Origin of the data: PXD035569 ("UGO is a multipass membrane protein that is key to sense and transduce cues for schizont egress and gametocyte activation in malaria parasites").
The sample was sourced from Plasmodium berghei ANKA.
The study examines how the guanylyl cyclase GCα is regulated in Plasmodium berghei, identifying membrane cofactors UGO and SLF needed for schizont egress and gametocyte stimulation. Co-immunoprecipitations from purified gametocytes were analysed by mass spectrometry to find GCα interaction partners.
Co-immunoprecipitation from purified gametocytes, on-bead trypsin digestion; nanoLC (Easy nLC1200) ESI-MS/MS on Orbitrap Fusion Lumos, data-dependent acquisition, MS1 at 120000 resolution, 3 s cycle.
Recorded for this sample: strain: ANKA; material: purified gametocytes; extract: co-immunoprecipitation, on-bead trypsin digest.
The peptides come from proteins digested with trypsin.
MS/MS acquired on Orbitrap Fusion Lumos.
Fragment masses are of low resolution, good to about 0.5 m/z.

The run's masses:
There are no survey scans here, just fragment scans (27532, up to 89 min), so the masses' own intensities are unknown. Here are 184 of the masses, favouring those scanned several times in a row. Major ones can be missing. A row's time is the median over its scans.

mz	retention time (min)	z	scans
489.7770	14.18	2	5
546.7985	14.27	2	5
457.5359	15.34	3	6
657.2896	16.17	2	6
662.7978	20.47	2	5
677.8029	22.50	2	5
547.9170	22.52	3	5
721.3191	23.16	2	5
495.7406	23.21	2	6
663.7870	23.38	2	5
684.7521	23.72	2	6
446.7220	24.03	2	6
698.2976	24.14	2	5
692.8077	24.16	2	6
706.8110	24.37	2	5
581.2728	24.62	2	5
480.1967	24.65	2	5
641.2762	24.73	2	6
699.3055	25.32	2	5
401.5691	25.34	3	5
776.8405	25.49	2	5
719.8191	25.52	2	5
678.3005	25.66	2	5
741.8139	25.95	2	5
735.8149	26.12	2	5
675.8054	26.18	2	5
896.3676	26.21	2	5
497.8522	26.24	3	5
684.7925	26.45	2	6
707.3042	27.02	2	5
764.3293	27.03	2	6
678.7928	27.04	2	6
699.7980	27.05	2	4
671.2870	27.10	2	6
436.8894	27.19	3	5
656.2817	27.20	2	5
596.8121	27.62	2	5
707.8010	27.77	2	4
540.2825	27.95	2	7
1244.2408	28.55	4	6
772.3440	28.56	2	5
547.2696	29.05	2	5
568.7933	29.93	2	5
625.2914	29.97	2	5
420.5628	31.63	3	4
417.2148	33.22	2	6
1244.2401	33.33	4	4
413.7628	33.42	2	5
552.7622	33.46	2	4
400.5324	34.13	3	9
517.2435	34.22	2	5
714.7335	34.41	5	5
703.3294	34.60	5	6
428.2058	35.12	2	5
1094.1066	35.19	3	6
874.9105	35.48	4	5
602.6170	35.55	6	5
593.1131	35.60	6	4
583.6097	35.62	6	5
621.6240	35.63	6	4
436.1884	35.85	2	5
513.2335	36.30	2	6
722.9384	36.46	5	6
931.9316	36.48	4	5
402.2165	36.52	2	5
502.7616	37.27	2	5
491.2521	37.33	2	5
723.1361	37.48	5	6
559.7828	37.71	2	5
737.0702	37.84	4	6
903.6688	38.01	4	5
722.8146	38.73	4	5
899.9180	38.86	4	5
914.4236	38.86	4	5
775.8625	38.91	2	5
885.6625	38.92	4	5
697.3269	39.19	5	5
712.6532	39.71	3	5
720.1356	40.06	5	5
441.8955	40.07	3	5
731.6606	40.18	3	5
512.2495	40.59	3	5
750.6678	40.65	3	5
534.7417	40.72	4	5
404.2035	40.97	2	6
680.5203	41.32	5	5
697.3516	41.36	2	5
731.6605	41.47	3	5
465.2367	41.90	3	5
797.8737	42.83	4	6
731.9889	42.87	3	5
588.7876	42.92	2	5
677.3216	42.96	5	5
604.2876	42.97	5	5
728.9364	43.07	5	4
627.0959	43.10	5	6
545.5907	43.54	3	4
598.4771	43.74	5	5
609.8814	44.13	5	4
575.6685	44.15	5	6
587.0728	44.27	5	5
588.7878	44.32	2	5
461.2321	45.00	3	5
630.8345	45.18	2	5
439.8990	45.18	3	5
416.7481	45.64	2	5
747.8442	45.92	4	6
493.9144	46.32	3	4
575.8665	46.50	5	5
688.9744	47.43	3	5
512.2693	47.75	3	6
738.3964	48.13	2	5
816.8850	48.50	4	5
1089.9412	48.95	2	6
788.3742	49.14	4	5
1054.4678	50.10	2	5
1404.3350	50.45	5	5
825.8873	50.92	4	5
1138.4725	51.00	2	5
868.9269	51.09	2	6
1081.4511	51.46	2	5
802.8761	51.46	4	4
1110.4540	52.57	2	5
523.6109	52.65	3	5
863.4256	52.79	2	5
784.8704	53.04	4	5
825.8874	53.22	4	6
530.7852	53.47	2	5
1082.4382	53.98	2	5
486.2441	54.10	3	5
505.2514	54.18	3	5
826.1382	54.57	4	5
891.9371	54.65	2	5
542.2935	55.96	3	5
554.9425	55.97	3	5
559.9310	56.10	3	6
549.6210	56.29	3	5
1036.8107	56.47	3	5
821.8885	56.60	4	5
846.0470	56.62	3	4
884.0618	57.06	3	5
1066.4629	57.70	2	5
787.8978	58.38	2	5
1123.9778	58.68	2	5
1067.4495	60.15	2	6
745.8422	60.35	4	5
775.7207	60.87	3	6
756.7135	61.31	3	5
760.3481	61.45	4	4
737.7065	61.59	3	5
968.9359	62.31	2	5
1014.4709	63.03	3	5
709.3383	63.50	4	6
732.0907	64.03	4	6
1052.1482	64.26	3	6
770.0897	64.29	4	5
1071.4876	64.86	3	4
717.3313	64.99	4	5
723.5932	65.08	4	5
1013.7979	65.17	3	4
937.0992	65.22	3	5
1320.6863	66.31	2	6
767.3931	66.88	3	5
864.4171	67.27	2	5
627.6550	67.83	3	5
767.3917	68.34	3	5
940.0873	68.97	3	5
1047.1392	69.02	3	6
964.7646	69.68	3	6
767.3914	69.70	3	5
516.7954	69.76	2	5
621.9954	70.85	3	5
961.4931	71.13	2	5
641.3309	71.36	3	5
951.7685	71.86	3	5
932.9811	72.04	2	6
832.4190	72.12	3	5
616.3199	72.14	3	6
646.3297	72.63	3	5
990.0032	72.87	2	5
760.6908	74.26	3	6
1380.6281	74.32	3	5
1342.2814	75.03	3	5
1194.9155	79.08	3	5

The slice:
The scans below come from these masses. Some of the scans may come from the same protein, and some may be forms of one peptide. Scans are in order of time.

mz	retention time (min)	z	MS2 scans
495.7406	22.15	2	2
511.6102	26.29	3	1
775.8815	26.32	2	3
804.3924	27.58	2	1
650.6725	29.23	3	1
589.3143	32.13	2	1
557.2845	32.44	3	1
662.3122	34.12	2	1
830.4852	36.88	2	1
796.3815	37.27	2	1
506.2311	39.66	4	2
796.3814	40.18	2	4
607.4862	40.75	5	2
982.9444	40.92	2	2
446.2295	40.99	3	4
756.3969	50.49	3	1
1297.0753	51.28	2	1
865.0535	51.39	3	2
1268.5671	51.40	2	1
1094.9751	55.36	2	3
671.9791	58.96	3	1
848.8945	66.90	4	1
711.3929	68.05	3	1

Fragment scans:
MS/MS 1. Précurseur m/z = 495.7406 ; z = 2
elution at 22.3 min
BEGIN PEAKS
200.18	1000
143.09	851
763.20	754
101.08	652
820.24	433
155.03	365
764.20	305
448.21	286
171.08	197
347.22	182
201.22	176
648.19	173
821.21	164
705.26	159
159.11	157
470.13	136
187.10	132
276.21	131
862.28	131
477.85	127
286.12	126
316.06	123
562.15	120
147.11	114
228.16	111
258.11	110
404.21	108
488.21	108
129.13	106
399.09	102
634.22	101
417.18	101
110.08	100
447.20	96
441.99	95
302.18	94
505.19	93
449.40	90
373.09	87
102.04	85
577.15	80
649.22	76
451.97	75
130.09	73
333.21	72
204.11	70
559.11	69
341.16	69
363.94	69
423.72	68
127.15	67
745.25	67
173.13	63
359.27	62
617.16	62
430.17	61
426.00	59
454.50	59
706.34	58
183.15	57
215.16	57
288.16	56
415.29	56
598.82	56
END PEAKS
Matched peaks: a2 (143.09) | y7 (820.24) | y4 (448.21) | b2 (171.08) | y3 (347.22) | y7 isotope (821.21) | y6 (705.26) | y2 (276.21) | b3 (286.12) | y1 (147.11) | a3 or y2-H2O (258.11) | y1-H2O (129.13) | y5 (634.22) | y4 isotope (449.40) | y5-NH3 (617.16) | y4-H2O (430.17) | y6 isotope (706.34)
Candidates, best first:
#1 AVDAE(+57.02)TAEK (possible)
#2 AVD(+57.02)AETAEK (unlikely)
Same sequence; the site is what is uncertain.

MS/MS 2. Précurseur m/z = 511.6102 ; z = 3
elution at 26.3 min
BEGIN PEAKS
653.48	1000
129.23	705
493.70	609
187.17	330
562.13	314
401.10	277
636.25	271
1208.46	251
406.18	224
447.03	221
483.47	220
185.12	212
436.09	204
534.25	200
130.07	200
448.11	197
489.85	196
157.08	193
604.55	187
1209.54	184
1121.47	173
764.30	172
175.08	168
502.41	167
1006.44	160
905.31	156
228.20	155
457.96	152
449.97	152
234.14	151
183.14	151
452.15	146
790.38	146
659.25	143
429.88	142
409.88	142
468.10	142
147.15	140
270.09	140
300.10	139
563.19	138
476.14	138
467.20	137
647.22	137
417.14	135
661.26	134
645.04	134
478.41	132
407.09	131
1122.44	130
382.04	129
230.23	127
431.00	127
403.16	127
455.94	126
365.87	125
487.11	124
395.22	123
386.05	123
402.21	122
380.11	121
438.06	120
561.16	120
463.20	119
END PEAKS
Matched peaks: y12++ (653.48) | y11 (1208.46) | y4 (406.18) | y5 (534.25) | y11 isotope (1209.54) | y10 (1121.47) | y9 (1006.44) | b2 (228.20) | y2 (234.14) | y1 (147.15) | y6 (647.22) | y10 isotope (1122.44) | y10++ (561.16)
Candidates, best first:
#1 VKPSDTEEIKTASK (confident)

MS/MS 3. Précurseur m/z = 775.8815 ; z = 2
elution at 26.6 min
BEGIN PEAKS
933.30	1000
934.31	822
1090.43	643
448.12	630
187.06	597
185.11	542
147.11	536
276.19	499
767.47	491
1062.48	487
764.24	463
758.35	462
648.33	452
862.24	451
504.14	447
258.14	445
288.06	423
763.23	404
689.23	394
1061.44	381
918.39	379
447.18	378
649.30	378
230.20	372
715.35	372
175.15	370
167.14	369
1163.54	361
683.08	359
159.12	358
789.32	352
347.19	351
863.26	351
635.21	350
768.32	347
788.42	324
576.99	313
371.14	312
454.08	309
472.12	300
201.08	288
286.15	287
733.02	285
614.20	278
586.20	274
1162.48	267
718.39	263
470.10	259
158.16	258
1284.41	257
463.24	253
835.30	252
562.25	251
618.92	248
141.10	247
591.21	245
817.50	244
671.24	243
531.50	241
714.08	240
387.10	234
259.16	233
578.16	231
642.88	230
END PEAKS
Matched peaks: y9 (933.30) | y4 (448.12) | b2 (187.06) | y1 (147.11) | y2 (276.19) | y6 (648.33) | y8 (862.24) | b3 (288.06) | y7 (763.23) | b7 (689.23) | y10 (1061.44) | y13++ (683.08) | a2 (159.12) | y3 (347.19) | b8 (788.42) | y5 (576.99) | b4-H2O (371.14) | b5-H2O (472.12) | y11 (1162.48) | b7-H2O (671.24) | y10++ (531.50)
Candidates, best first:
#1 GETTTKAVDAETAEK (confident)

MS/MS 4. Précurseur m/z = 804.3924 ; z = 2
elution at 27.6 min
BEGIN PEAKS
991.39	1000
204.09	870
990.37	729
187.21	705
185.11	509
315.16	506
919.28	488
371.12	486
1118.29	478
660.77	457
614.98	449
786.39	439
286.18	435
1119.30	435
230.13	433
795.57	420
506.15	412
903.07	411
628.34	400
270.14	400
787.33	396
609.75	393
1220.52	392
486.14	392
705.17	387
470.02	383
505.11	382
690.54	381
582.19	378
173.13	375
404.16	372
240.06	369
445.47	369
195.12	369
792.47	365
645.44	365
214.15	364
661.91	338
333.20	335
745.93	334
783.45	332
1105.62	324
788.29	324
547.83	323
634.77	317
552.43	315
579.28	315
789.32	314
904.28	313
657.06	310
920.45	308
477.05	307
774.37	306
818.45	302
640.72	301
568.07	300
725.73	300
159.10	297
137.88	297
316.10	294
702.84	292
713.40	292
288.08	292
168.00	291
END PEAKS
Against scan 3, the neutral mass is about 57.02 Da heavier. Shared peaks include that scan's b3. Shifted by that mass: scan 3's y1 to 204.09, y2 to 333.20, y3 to 404.16, y4 to 505.11, y6 to 705.17.
Matched peaks: y1 (204.09) | y9 (990.37) | y8 (919.28) | y10 (1118.29) | y12++ (660.77) | prec-H2O++ (795.57) | y6 (705.17) | y4 (505.11) | y3 (404.16) | y2 (333.20) | y8 isotope (920.45) | a2 (159.10) | b3 (288.08)
Candidates, best first:
#1 GETTTKAVDAETAEK(+57.02) (possible)
#2 GETTTKAVDAETAE(+57.02)K (unlikely)
Same sequence; the site is what is uncertain.

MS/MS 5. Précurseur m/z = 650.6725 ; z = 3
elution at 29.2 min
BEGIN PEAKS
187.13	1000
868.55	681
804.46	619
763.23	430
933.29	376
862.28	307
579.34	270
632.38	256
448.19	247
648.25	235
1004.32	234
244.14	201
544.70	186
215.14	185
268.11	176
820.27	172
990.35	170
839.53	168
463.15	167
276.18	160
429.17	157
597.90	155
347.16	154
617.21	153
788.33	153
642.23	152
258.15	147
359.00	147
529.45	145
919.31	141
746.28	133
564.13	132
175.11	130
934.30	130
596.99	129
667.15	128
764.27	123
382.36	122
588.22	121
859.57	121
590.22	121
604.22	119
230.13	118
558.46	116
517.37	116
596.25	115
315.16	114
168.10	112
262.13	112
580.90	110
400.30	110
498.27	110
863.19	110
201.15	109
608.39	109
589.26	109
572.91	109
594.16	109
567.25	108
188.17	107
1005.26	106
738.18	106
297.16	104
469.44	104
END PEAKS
Matched peaks: a2 (187.13) | y16++ (868.55) | y15++ (804.46) | y7 (763.23) | y9 (933.29) | y8 (862.28) | y12++ (632.38) | y4 (448.19) | y6 (648.25) | b10++ (544.70) | b2 (215.14) | y2 (276.18) | y3 (347.16) | b7 (788.33) | y7-NH3 (746.28) | y9 isotope (934.30) | y7 isotope (764.27) | a3 (315.16) | y8 isotope (863.19)
Candidates, best first:
#1 TLKGE(+57.02)TTTKAVDAETAEK (possible)
#2 TLKGETTTK(+57.02)AVDAETAEK (unlikely)
Same sequence; the site is what is uncertain.

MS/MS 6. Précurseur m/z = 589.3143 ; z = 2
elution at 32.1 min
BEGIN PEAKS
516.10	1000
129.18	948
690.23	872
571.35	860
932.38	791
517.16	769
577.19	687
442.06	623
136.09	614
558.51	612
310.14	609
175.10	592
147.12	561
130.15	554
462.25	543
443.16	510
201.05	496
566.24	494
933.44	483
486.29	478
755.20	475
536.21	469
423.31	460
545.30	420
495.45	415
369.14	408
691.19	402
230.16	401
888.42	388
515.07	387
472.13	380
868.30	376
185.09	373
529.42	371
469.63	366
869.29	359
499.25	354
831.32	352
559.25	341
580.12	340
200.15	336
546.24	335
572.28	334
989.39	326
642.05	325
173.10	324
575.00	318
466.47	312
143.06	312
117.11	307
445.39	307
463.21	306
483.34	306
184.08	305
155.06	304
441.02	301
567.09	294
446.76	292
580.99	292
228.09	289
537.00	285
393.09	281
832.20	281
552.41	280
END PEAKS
Matched peaks: y8 (932.38) | imm. Y (136.09) | y2 (310.14) | y1 (147.12) | y8 isotope (933.44) | b7 (755.20) | y4 (536.21) | y3 (423.31) | b8 (868.30) | y7 (831.32) | prec-H2O++ (580.12) | a1 (117.11) | b2-H2O (228.09)
Candidates, best first:
#1 (+57.02)-STTTGHIIYK (possible)
#2 STTTGH(+57.02)IIYK (unlikely)
Same sequence; the site is what is uncertain.

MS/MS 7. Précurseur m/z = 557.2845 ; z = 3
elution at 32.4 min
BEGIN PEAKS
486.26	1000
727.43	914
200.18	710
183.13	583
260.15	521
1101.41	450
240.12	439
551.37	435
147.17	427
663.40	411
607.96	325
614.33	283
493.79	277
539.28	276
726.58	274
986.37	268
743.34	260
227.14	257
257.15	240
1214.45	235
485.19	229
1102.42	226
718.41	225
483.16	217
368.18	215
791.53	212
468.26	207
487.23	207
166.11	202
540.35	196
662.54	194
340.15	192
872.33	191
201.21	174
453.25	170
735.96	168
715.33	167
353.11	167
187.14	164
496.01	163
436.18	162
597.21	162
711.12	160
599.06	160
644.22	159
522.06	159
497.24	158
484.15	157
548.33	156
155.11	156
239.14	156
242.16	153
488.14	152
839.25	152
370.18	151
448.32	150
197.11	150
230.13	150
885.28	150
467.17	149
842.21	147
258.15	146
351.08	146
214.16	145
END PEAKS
Matched peaks: y4 (486.26) | b2 (200.18) | y2 (260.15) | y9 (1101.41) | y1 (147.17) | y10++ (607.96) | y5 (614.33) | y8++ (493.79) | y8 (986.37) | y6 (743.34) | y10 (1214.45) | y9 isotope (1102.42) | y4-H2O (468.26) | y4 isotope (487.23) | y7 (872.33) | y12++ (735.96) | y5-NH3 (597.21) | y2-H2O (242.16) | y11+++ (448.32)
Candidates, best first:
#1 AQQQIDNEEKPEIK (confident)

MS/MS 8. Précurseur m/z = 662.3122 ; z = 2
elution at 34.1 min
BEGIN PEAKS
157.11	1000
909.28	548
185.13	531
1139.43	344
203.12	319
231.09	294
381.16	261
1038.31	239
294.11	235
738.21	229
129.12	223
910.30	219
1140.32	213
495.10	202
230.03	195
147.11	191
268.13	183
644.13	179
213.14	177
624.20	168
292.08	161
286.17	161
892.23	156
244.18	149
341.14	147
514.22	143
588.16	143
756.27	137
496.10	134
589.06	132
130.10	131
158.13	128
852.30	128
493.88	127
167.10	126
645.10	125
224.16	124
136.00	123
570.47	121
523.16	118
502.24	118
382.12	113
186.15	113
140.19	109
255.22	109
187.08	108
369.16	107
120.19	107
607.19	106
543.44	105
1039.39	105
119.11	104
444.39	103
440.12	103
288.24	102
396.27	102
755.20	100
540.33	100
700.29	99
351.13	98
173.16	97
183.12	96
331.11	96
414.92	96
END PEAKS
Matched peaks: a2 (157.11) | y8 (909.28) | b2 (185.13) | y10 (1139.43) | y3 (381.16) | y9 (1038.31) | y2 (294.11) | y6 (738.21) | y1-H2O (129.12) | y8 isotope (910.30) | y10 isotope (1140.32) | y4 (495.10) | y1 (147.11) | b3-H2O (268.13) | y5 (624.20) | b3 (286.17) | y7 (852.30) | b2-H2O (167.10) | y10++ (570.47) | imm. F (120.19) | y5-NH3 (607.19) | y9 isotope (1039.39) | b7 (700.29)
Candidates, best first:
#1 AITEGNNENSFK (confident)

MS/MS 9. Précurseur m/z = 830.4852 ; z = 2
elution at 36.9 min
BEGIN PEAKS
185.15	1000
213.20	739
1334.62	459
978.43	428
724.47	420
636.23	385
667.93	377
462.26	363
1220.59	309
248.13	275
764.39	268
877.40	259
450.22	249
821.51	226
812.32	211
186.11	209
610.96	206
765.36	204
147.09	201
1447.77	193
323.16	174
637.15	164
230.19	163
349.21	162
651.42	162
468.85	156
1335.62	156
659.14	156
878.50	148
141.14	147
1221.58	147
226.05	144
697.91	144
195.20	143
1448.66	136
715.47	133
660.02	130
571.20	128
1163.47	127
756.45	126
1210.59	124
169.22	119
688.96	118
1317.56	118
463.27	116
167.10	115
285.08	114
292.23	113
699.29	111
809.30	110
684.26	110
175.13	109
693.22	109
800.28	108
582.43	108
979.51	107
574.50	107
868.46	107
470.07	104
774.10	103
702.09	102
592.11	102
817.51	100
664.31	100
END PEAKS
Matched peaks: a2 (185.15) | b2 (213.20) | y12 (1334.62) | y9 (978.43) | y13++ (724.47) | y6 (636.23) | y12++ (667.93) | y11 (1220.59) | y2 (248.13) | y7 (764.39) | y8 (877.40) | y4 (450.22) | prec-H2O++ (821.51) | y11++ (610.96) | y1 (147.09) | y13 (1447.77) | y6 isotope (637.15) | y2-H2O (230.19) | y3 (349.21) | y12 isotope (1335.62) | y11 isotope (1221.58) | b2-H2O (195.20) | y13 isotope (1448.66) | b11 (1210.59) | y10++ (582.43) | y9 isotope (979.51) | y14++ (774.10) | b6-H2O (664.31)
Candidates, best first:
#1 LVINGK(+57.02)TLKGETTTK (probable)

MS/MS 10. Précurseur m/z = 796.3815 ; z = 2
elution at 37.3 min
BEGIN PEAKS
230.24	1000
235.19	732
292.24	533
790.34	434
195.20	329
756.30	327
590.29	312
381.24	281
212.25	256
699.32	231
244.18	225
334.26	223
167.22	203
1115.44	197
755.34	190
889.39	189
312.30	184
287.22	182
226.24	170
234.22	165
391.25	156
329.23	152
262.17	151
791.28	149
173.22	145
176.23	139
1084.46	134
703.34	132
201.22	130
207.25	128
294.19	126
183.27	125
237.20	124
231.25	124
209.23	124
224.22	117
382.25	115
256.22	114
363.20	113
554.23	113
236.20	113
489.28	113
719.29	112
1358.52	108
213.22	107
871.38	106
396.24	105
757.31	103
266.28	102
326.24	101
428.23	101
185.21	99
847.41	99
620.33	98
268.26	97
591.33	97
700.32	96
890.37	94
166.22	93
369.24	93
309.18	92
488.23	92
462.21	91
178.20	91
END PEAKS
Matched peaks: -
Candidates, best first: unidentified

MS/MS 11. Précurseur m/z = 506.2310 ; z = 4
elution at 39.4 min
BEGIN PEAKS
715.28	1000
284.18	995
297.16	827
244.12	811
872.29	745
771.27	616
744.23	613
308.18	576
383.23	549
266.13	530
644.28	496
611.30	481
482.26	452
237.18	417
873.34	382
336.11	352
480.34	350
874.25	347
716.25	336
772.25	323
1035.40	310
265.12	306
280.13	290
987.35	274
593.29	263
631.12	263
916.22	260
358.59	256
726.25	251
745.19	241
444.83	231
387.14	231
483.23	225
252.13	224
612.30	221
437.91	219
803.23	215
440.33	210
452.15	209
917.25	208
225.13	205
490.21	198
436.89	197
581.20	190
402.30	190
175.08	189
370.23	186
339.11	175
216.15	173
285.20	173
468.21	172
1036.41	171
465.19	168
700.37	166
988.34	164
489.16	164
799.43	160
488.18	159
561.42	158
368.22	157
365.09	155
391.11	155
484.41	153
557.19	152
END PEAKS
Matched peaks: y2 (284.18) | b2 (244.12) | y7 (872.29) | y6 (771.27) | y12++ (744.23) | y3 (383.23) | y2-H2O (266.13) | y5 (611.30) | y4 (482.26) | y7 isotope (873.34) | y6 isotope (772.25) | y8 (1035.40) | b8 (987.35) | y5-H2O (593.29) | y5 isotope (612.30) | b7++ (437.91) | y7++ (436.89) | y8 isotope (1036.41) | y4-NH3 (465.19) | y11++ (700.37) | b8 isotope (988.34) | y13-H2O++ (799.43)
Candidates, best first:
#1 AD(+57.02)YESHNLYTC(+57.02)EVVHK (unlikely)
#2 ADYE(+57.02)SHNLYTC(+57.02)EVVHK (unlikely)
#3 (+57.02)-ADYESHNLYTC(+57.02)EVVHK (unlikely)
#4 ADYESH(+57.02)NLYTC(+57.02)EVVHK (unlikely)
Same sequence; the site is what is uncertain.

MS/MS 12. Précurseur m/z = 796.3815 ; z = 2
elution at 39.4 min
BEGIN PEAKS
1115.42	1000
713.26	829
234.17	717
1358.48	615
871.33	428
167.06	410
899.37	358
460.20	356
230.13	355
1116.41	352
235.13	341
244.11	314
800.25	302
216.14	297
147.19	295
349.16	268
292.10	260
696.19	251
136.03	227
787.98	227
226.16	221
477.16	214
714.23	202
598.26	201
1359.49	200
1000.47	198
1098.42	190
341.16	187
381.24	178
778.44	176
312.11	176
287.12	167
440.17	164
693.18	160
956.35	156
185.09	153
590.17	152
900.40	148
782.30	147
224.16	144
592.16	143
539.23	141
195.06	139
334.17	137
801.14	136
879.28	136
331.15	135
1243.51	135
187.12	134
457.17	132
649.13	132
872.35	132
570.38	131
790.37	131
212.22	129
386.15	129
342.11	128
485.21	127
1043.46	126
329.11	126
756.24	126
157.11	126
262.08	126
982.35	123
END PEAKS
Matched peaks: b10 (1115.42) | b6 (713.26) | y2 (234.17) | b12 (1358.48) | b8 (899.37) | b10 isotope (1116.41) | b7 (800.25) | y2-H2O (216.14) | y1 (147.19) | y3 (349.16) | b6-NH3 (696.19) | y4 (477.16) | b6 isotope (714.23) | b5 (598.26) | b12 isotope (1359.49) | b9 (1000.47) | b10-NH3 (1098.42) | b2-NH3 (312.11) | y8++ (440.17) | y6 (693.18) | b8 isotope (900.40) | b7-H2O (782.30) | y5 (592.16) | b7 isotope (801.14) | y8 (879.28) | y3-H2O (331.15) | b11 (1243.51) | a4 (457.17) | b3 (386.15) | b4 (485.21) | b2 (329.11) | b9-H2O (982.35)
Candidates, best first:
#1 RD(+57.02)GVLDSVTDQDSK (likely)
#2 (+57.02)-RDGVLDSVTDQDSK (unlikely)
Same sequence; the site is what is uncertain.

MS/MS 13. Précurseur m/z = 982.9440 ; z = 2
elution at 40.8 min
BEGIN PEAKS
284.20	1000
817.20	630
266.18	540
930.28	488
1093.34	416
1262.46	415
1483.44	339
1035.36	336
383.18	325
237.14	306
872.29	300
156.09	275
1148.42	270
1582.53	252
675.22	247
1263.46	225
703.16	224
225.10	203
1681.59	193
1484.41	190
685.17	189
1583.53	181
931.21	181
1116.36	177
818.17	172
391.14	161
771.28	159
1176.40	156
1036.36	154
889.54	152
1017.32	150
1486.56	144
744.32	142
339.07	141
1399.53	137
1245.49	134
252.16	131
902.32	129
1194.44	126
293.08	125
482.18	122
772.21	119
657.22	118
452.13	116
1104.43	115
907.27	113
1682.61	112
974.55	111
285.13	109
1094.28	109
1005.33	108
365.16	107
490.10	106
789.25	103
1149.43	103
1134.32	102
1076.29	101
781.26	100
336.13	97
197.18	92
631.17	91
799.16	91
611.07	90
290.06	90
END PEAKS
Matched peaks: y2 (284.20) | b7 (817.20) | y2-H2O (266.18) | b8 (930.28) | b9 (1093.34) | y10 (1262.46) | b12 (1483.44) | y8 (1035.36) | y3 (383.18) | y7 (872.29) | y9 (1148.42) | b13 (1582.53) | a6 (675.22) | y10 isotope (1263.46) | b6 (703.16) | b14 (1681.59) | b12 isotope (1484.41) | b6-H2O (685.17) | b13 isotope (1583.53) | b8 isotope (931.21) | b7 isotope (818.17) | y6 (771.28) | b10-H2O (1176.40) | y8 isotope (1036.36) | y12 (1486.56) | y11 (1399.53) | y10-NH3 (1245.49) | a8 (902.32) | b10 (1194.44) | y4 (482.18) | b14 isotope (1682.61) | b9 isotope (1094.28) | y3-H2O (365.16) | a7 (789.25) | y9 isotope (1149.43) | b9-NH3 (1076.29) | b7-H2O (799.16)
Candidates, best first:
#1 ADYESHNLYTC(+57.02)EVVHK (confident)

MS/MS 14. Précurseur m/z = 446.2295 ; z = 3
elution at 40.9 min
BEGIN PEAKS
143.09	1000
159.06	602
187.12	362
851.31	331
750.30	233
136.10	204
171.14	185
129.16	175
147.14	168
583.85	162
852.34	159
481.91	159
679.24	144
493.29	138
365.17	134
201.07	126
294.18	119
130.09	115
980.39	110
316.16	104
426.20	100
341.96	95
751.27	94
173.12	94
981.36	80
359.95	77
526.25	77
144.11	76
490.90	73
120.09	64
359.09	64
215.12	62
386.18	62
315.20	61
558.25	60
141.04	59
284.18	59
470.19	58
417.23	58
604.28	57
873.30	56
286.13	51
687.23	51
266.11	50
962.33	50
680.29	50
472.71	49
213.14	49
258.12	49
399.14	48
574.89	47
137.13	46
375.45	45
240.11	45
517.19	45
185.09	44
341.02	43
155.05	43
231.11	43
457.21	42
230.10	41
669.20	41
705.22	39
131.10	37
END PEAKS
Matched peaks: a2 (143.09) | y7 (851.31) | y6 (750.30) | b2 (171.14) | y1-H2O (129.16) | y1 (147.14) | y10++ (583.85) | y7 isotope (852.34) | y8-H2O++ (481.91) | y5 (679.24) | y4 (493.29) | y3 (365.17) | y2 (294.18) | y8 (980.39) | y7++ (426.20) | y6 isotope (751.27) | y8 isotope (981.36) | y9++ (526.25) | y8++ (490.90) | imm. F (120.09) | b3 (286.13) | y5 isotope (680.29) | a3 (258.12)
Candidates, best first:
#1 AVDAETAE(+57.02)KAFK (probable)

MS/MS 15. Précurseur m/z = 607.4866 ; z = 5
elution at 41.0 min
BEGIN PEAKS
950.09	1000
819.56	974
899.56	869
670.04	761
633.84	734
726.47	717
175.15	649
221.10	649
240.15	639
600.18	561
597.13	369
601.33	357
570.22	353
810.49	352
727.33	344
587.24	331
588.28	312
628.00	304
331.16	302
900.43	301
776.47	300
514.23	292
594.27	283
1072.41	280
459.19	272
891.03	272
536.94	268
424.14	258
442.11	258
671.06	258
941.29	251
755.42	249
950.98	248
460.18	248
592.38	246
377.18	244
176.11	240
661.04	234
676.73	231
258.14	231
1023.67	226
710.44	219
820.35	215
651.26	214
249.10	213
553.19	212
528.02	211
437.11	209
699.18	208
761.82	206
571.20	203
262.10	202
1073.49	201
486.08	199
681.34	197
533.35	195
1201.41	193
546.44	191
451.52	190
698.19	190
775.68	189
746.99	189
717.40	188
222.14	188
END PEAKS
Matched peaks: y16++ (950.09) | y14++ (819.56) | y15++ (899.56) | y11++ (670.04) | y16+++ (633.84) | y12++ (726.47) | y15+++ (600.18) | y4 (514.23) | y9 (1072.41) | y9++ (536.94) | b7-H2O (755.42) | y3 (377.18) | y17++ (1023.67) | y5 (651.26) | b12++ or b6-NH3 (699.18) | y9 isotope (1073.49) | y10 (1201.41)
Candidates, best first:
#1 KSNWEAGNTFTC(+57.02)SVLHEGLHNHHTEK (confident)

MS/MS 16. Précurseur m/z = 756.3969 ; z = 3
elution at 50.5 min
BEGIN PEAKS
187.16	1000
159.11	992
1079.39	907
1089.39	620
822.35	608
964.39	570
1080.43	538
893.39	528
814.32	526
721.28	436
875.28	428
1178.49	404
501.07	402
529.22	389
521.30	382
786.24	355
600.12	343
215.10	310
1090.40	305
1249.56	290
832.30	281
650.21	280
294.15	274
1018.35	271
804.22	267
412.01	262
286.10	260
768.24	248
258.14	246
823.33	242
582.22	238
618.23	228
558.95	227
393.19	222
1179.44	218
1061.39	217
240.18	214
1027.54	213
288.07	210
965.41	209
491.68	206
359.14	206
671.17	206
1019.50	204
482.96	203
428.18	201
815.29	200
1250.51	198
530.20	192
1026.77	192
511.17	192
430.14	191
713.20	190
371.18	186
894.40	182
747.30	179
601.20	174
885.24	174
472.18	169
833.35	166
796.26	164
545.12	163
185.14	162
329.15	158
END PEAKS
Matched peaks: y10 (1079.39) | b10 (1089.39) | y7 (822.35) | y9 (964.39) | y10 isotope (1080.43) | y8 (893.39) | b8-H2O (814.32) | y6 (721.28) | y11 (1178.49) | b5 (529.22) | y4 (521.30) | b2 (215.10) | b10 isotope (1090.40) | y12 (1249.56) | b8 (832.30) | y5 (650.21) | y2 (294.15) | b9 (1018.35) | y7 isotope (823.33) | y3 (393.19) | y11 isotope (1179.44) | y9 isotope (965.41) | b9 isotope (1019.50) | y12 isotope (1250.51) | y19++ (1026.77) | b5-H2O (511.17) | b7-H2O (713.20) | y8 isotope (894.40) | b8 isotope (833.35) | b10++ (545.12)
Candidates, best first:
#1 TLKGETTTE(+57.02)AVDAATAEKVFK (probable)

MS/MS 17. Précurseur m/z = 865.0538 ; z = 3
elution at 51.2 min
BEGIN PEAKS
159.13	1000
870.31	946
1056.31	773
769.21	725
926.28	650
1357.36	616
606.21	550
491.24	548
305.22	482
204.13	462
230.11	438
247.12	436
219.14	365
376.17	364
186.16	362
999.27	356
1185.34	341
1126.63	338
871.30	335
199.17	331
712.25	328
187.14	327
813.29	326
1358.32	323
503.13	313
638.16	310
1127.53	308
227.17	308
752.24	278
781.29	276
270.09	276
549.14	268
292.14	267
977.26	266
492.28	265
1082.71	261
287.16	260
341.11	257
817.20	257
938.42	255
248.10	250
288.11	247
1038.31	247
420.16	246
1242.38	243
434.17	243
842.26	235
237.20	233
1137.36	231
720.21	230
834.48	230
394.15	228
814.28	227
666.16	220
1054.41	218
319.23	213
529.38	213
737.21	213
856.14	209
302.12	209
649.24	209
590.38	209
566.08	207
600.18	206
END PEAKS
Matched peaks: imm. W (159.13) | y7 (870.31) | y8 (1056.31) | y6 (769.21) | y11 (1357.36) | y5 (606.21) | y4 (491.24) | y2 (305.22) | y1 (204.13) | b2 (247.12) | a2 (219.14) | y3 (376.17) | y1-H2O (186.16) | y9 (1185.34) | y7 isotope (871.30) | y11 isotope (1358.32) | b4 (503.13) | y6-NH3 (752.24) | y2-H2O (287.16) | a8 (938.42) | y8-H2O (1038.31) | y10 (1242.38) | b10 (1137.36) | b7-NH3 (834.48) | b5 (666.16) | b6 (737.21) | b5-NH3 (649.24)
Candidates, best first:
#1 VFKQYANDNGVDGEWTYDDATK(+57.02) (likely)

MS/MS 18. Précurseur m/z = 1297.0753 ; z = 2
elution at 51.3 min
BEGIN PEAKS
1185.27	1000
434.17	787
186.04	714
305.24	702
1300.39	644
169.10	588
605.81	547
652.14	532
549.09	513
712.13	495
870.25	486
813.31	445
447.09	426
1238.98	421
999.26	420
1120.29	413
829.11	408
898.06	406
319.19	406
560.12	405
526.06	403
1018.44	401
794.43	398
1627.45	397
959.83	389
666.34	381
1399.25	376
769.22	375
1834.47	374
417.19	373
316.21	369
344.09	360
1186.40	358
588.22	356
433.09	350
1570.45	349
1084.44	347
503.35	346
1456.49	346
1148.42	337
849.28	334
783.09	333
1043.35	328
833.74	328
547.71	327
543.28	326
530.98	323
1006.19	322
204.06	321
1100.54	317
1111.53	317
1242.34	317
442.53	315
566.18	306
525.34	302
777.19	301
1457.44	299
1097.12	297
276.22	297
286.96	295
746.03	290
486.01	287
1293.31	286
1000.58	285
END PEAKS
Matched peaks: y10 (1185.27) | y4 (434.17) | y11 (1300.39) | y5 (549.09) | y6 (712.13) | y7 (813.31) | y8 (999.26) | b9-NH3 (1120.29) | y3 (319.19) | b5 (666.34) | y12 (1399.25) | y10 isotope (1186.40) | y14 (1570.45) | b4 (503.35) | y13 (1456.49) | y13 isotope (1457.44) | b4-NH3 (486.01) | b11 (1293.31)
Candidates, best first:
#1 VFKQYAND(+57.02)NGVDGEWTYDDATK (unlikely)
#2 VFK(+57.02)QYANDNGVDGEWTYDDATK (unlikely)
#3 (+57.02)-VFKQYANDNGVDGEWTYDDATK (unlikely)
Same sequence; the site is what is uncertain.

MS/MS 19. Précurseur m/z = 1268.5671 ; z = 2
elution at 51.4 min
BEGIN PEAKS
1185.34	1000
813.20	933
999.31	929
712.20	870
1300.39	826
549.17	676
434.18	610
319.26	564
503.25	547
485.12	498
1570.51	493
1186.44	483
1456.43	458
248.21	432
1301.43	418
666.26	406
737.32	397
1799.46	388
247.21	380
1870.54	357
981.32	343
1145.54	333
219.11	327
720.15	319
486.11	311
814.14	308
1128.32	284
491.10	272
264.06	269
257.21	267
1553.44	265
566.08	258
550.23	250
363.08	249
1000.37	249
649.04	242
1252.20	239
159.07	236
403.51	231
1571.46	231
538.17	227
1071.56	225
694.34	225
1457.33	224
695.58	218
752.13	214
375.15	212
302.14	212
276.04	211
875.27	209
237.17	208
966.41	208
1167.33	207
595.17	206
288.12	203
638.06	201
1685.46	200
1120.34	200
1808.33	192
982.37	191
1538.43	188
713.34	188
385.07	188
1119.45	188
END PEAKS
Matched peaks: y10 (1185.34) | y7 (813.20) | y8 (999.31) | y6 (712.20) | y11 (1300.39) | y5 (549.17) | y4 (434.18) | y3 (319.26) | b4 (503.25) | b4-H2O (485.12) | y14 (1570.51) | y10 isotope (1186.44) | y13 (1456.43) | y2 (248.21) | y11 isotope (1301.43) | b5 (666.26) | b6 (737.32) | y16 (1799.46) | b2 (247.21) | y17 (1870.54) | y20++ (1145.54) | a2 (219.11) | y7 isotope (814.14) | y9 (1128.32) | y14-NH3 (1553.44) | y5 isotope (550.23) | y8 isotope (1000.37) | b5-NH3 (649.04) | imm. W (159.07) | y14 isotope (1571.46) | y6-H2O (694.34) | y13 isotope (1457.33) | b3 (375.15) | y3-NH3 (302.14) | b8 (966.41) | y10-H2O (1167.33) | y15 (1685.46) | b10-NH3 (1120.34) | y6 isotope (713.34) | b10-H2O (1119.45)
Candidates, best first:
#1 VFKQYANDNGVDGEWTYDDATK (confident)

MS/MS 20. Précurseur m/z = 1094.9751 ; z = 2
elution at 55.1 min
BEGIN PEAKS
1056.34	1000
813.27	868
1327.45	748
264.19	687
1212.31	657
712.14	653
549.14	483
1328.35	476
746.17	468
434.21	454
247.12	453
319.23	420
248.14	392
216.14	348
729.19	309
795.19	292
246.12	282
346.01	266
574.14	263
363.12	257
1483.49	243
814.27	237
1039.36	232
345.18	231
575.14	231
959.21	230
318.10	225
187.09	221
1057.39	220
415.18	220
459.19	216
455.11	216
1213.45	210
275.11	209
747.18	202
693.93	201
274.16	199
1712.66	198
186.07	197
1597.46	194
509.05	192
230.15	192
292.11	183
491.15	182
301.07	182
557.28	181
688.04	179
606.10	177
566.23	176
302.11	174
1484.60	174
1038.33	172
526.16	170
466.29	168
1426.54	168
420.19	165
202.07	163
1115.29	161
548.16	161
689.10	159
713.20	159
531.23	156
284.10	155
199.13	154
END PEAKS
Matched peaks: -
Candidates, best first: none found

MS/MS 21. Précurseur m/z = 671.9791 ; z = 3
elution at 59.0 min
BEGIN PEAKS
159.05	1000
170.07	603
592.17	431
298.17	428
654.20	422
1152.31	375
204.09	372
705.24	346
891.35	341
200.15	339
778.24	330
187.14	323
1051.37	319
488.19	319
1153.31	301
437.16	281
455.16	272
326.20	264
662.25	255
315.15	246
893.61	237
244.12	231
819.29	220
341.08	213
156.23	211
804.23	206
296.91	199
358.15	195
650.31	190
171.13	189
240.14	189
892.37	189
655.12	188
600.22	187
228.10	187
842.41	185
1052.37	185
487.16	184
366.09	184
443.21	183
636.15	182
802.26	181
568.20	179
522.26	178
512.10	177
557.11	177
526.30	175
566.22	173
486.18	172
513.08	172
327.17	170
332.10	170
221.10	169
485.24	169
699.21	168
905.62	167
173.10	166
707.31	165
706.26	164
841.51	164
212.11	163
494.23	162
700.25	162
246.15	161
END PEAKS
Matched peaks: imm. W (159.05) | y5 (592.17) | y10 (1152.31) | y6 (705.24) | y8 (891.35) | y9 (1051.37) | y10 isotope (1153.31) | y4-H2O or y8-H2O++ (437.16) | y4 (455.16) | y3 (326.20) | b2 (315.15) | y7 (804.23) | y11++ (650.31) | y8 isotope (892.37) | y4++ (228.10) | y9 isotope (1052.37) | b3 (443.21) | y9++ (526.30) | y6 isotope (706.26)
Candidates, best first:
#1 WQQGNTFTC(+57.02)SVLHEGLH (confident)

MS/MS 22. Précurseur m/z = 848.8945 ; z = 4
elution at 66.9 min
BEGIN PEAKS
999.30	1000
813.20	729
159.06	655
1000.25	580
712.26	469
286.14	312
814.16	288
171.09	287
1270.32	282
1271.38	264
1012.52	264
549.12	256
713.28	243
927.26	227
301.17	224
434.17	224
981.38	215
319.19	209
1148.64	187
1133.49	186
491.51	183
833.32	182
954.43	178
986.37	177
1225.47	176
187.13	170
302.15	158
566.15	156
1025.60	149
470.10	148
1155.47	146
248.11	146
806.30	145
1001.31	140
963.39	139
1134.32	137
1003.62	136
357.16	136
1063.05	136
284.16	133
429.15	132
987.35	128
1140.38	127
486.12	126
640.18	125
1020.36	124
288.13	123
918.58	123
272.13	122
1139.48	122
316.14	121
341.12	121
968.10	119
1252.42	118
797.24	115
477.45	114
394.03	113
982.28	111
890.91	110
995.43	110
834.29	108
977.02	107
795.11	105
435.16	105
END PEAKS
Matched peaks: y8 (999.30) | y7 (813.20) | imm. W (159.06) | y8 isotope (1000.25) | y6 (712.26) | b3 (286.14) | y7 isotope (814.16) | b2 (171.09) | y11 (1270.32) | y11 isotope (1271.38) | b19++ (1012.52) | y5 (549.12) | y6 isotope (713.28) | b17++ (927.26) | y3-H2O (301.17) | y4 (434.17) | y3 (319.19) | b11 (1133.49) | b10 (986.37) | b28+++ (1025.60) | y10 (1155.47) | y2 (248.11) | b11 isotope (1134.32) | b19-H2O++ (1003.62) | b4 (357.16) | b10 isotope (987.35) | b5 (486.12) | b7-H2O (640.18) | y11-H2O (1252.42)
Candidates, best first:
#1 AVDAETAEKAFKQYANDNGVDGVWTYDDATK (confident)

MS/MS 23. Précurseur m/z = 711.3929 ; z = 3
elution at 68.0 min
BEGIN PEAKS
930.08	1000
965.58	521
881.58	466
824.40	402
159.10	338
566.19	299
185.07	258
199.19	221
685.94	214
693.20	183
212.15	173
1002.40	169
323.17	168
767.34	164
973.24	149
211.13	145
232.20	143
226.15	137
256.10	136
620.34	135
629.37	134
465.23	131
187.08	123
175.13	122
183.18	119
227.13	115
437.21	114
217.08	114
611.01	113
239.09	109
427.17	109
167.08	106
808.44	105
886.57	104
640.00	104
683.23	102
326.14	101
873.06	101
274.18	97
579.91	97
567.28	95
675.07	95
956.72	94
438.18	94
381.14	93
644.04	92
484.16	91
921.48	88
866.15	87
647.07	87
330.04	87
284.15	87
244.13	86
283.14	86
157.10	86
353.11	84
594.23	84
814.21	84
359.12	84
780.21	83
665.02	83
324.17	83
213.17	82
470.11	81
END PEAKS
Matched peaks: y16++ or b17++ (930.08) | y17++ (965.58) | y15++ (881.58) | y14++ (824.40) | b2-H2O (185.07) | y12++ (685.94) | y9 (1002.40) | b3-H2O or y2-H2O (256.10) | y11++ (629.37) | y1 (175.13) | y2 or b3 (274.18) | y10++ (579.91) | y1-H2O (157.10) | b4-H2O (353.11)
Candidates, best first:
#1 TTAPNNYLVRPSFGLINVR (confident)

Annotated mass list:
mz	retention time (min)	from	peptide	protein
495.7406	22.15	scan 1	AVDAE(+57.02)TAEK (uncertain)	spg of Streptococcus sp., a contaminant, if the peptide is right
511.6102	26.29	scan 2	VKPSDTEEIKTASK	High molecular weight rhoptry protein 3, putative (A0A509AKT5)
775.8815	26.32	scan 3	GETTTKAVDAETAEK	spg of Streptococcus sp., a contaminant
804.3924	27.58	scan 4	GETTTKAVDAETAEK(+57.02) (uncertain)	spg of Streptococcus sp., a contaminant, if the peptide is right
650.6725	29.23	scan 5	TLKGE(+57.02)TTTKAVDAETAEK (only a guess)	spg of Streptococcus sp., a contaminant, if the peptide is right
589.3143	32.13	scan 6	(+57.02)-STTTGHIIYK (uncertain)	Elongation factor 1-alpha (A0A077XDU3), if the peptide is right
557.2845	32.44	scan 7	AQQQIDNEEKPEIK	High molecular weight rhoptry protein 3, putative (A0A509AKT5)
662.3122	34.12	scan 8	AITEGNNENSFK	High molecular weight rhoptry protein 3, putative (A0A509AKT5)
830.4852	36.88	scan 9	LVINGK(+57.02)TLKGETTTK	spg of Streptococcus sp., a contaminant
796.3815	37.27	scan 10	unknown	-
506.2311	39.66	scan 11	AD(+57.02)YESHNLYTC(+57.02)EVVHK (only a guess)	-
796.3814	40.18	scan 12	RD(+57.02)GVLDSVTDQDSK (uncertain)	-
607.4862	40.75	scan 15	KSNWEAGNTFTC(+57.02)SVLHEGLHNHHTEK	-
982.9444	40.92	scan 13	ADYESHNLYTC(+57.02)EVVHK	-
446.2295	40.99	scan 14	AVDAETAE(+57.02)KAFK	spg of Streptococcus sp., a contaminant
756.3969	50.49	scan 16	TLKGETTTE(+57.02)AVDAATAEKVFK	spg of Streptococcus sp., a contaminant
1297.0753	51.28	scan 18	VFKQYAND(+57.02)NGVDGEWTYDDATK (only a guess)	spg of Streptococcus sp., a contaminant, if the peptide is right
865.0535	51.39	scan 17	VFKQYANDNGVDGEWTYDDATK(+57.02) (uncertain)	spg of Streptococcus sp., a contaminant, if the peptide is right
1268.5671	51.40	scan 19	VFKQYANDNGVDGEWTYDDATK	spg of Streptococcus sp., a contaminant
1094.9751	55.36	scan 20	unknown	-
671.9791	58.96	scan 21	WQQGNTFTC(+57.02)SVLHEGLH	-
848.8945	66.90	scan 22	AVDAETAEKAFKQYANDNGVDGVWTYDDATK	spg of Streptococcus sp., a contaminant
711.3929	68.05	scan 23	TTAPNNYLVRPSFGLINVR	Vesicle-associated membrane protein, putative (A0A509APK6)

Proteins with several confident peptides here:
- Scans 2, 7 and 8: 3 peptides of High molecular weight rhoptry protein 3, putative (PBANKA_0416000, A0A509AKT5). These scans cover residues 217-228, 704-717 and 853-866 of its 908 residues.
- Scans 3, 9, 14, 16, 19 and 22: 6 peptides of Immunoglobulin G-binding protein G (spg, P06654, Streptococcus sp.), a common contaminant. These scans cover residues 237-276 and 301-346 of its 448 residues. Scans 1, 4, 5, 17 and 18 may belong here too.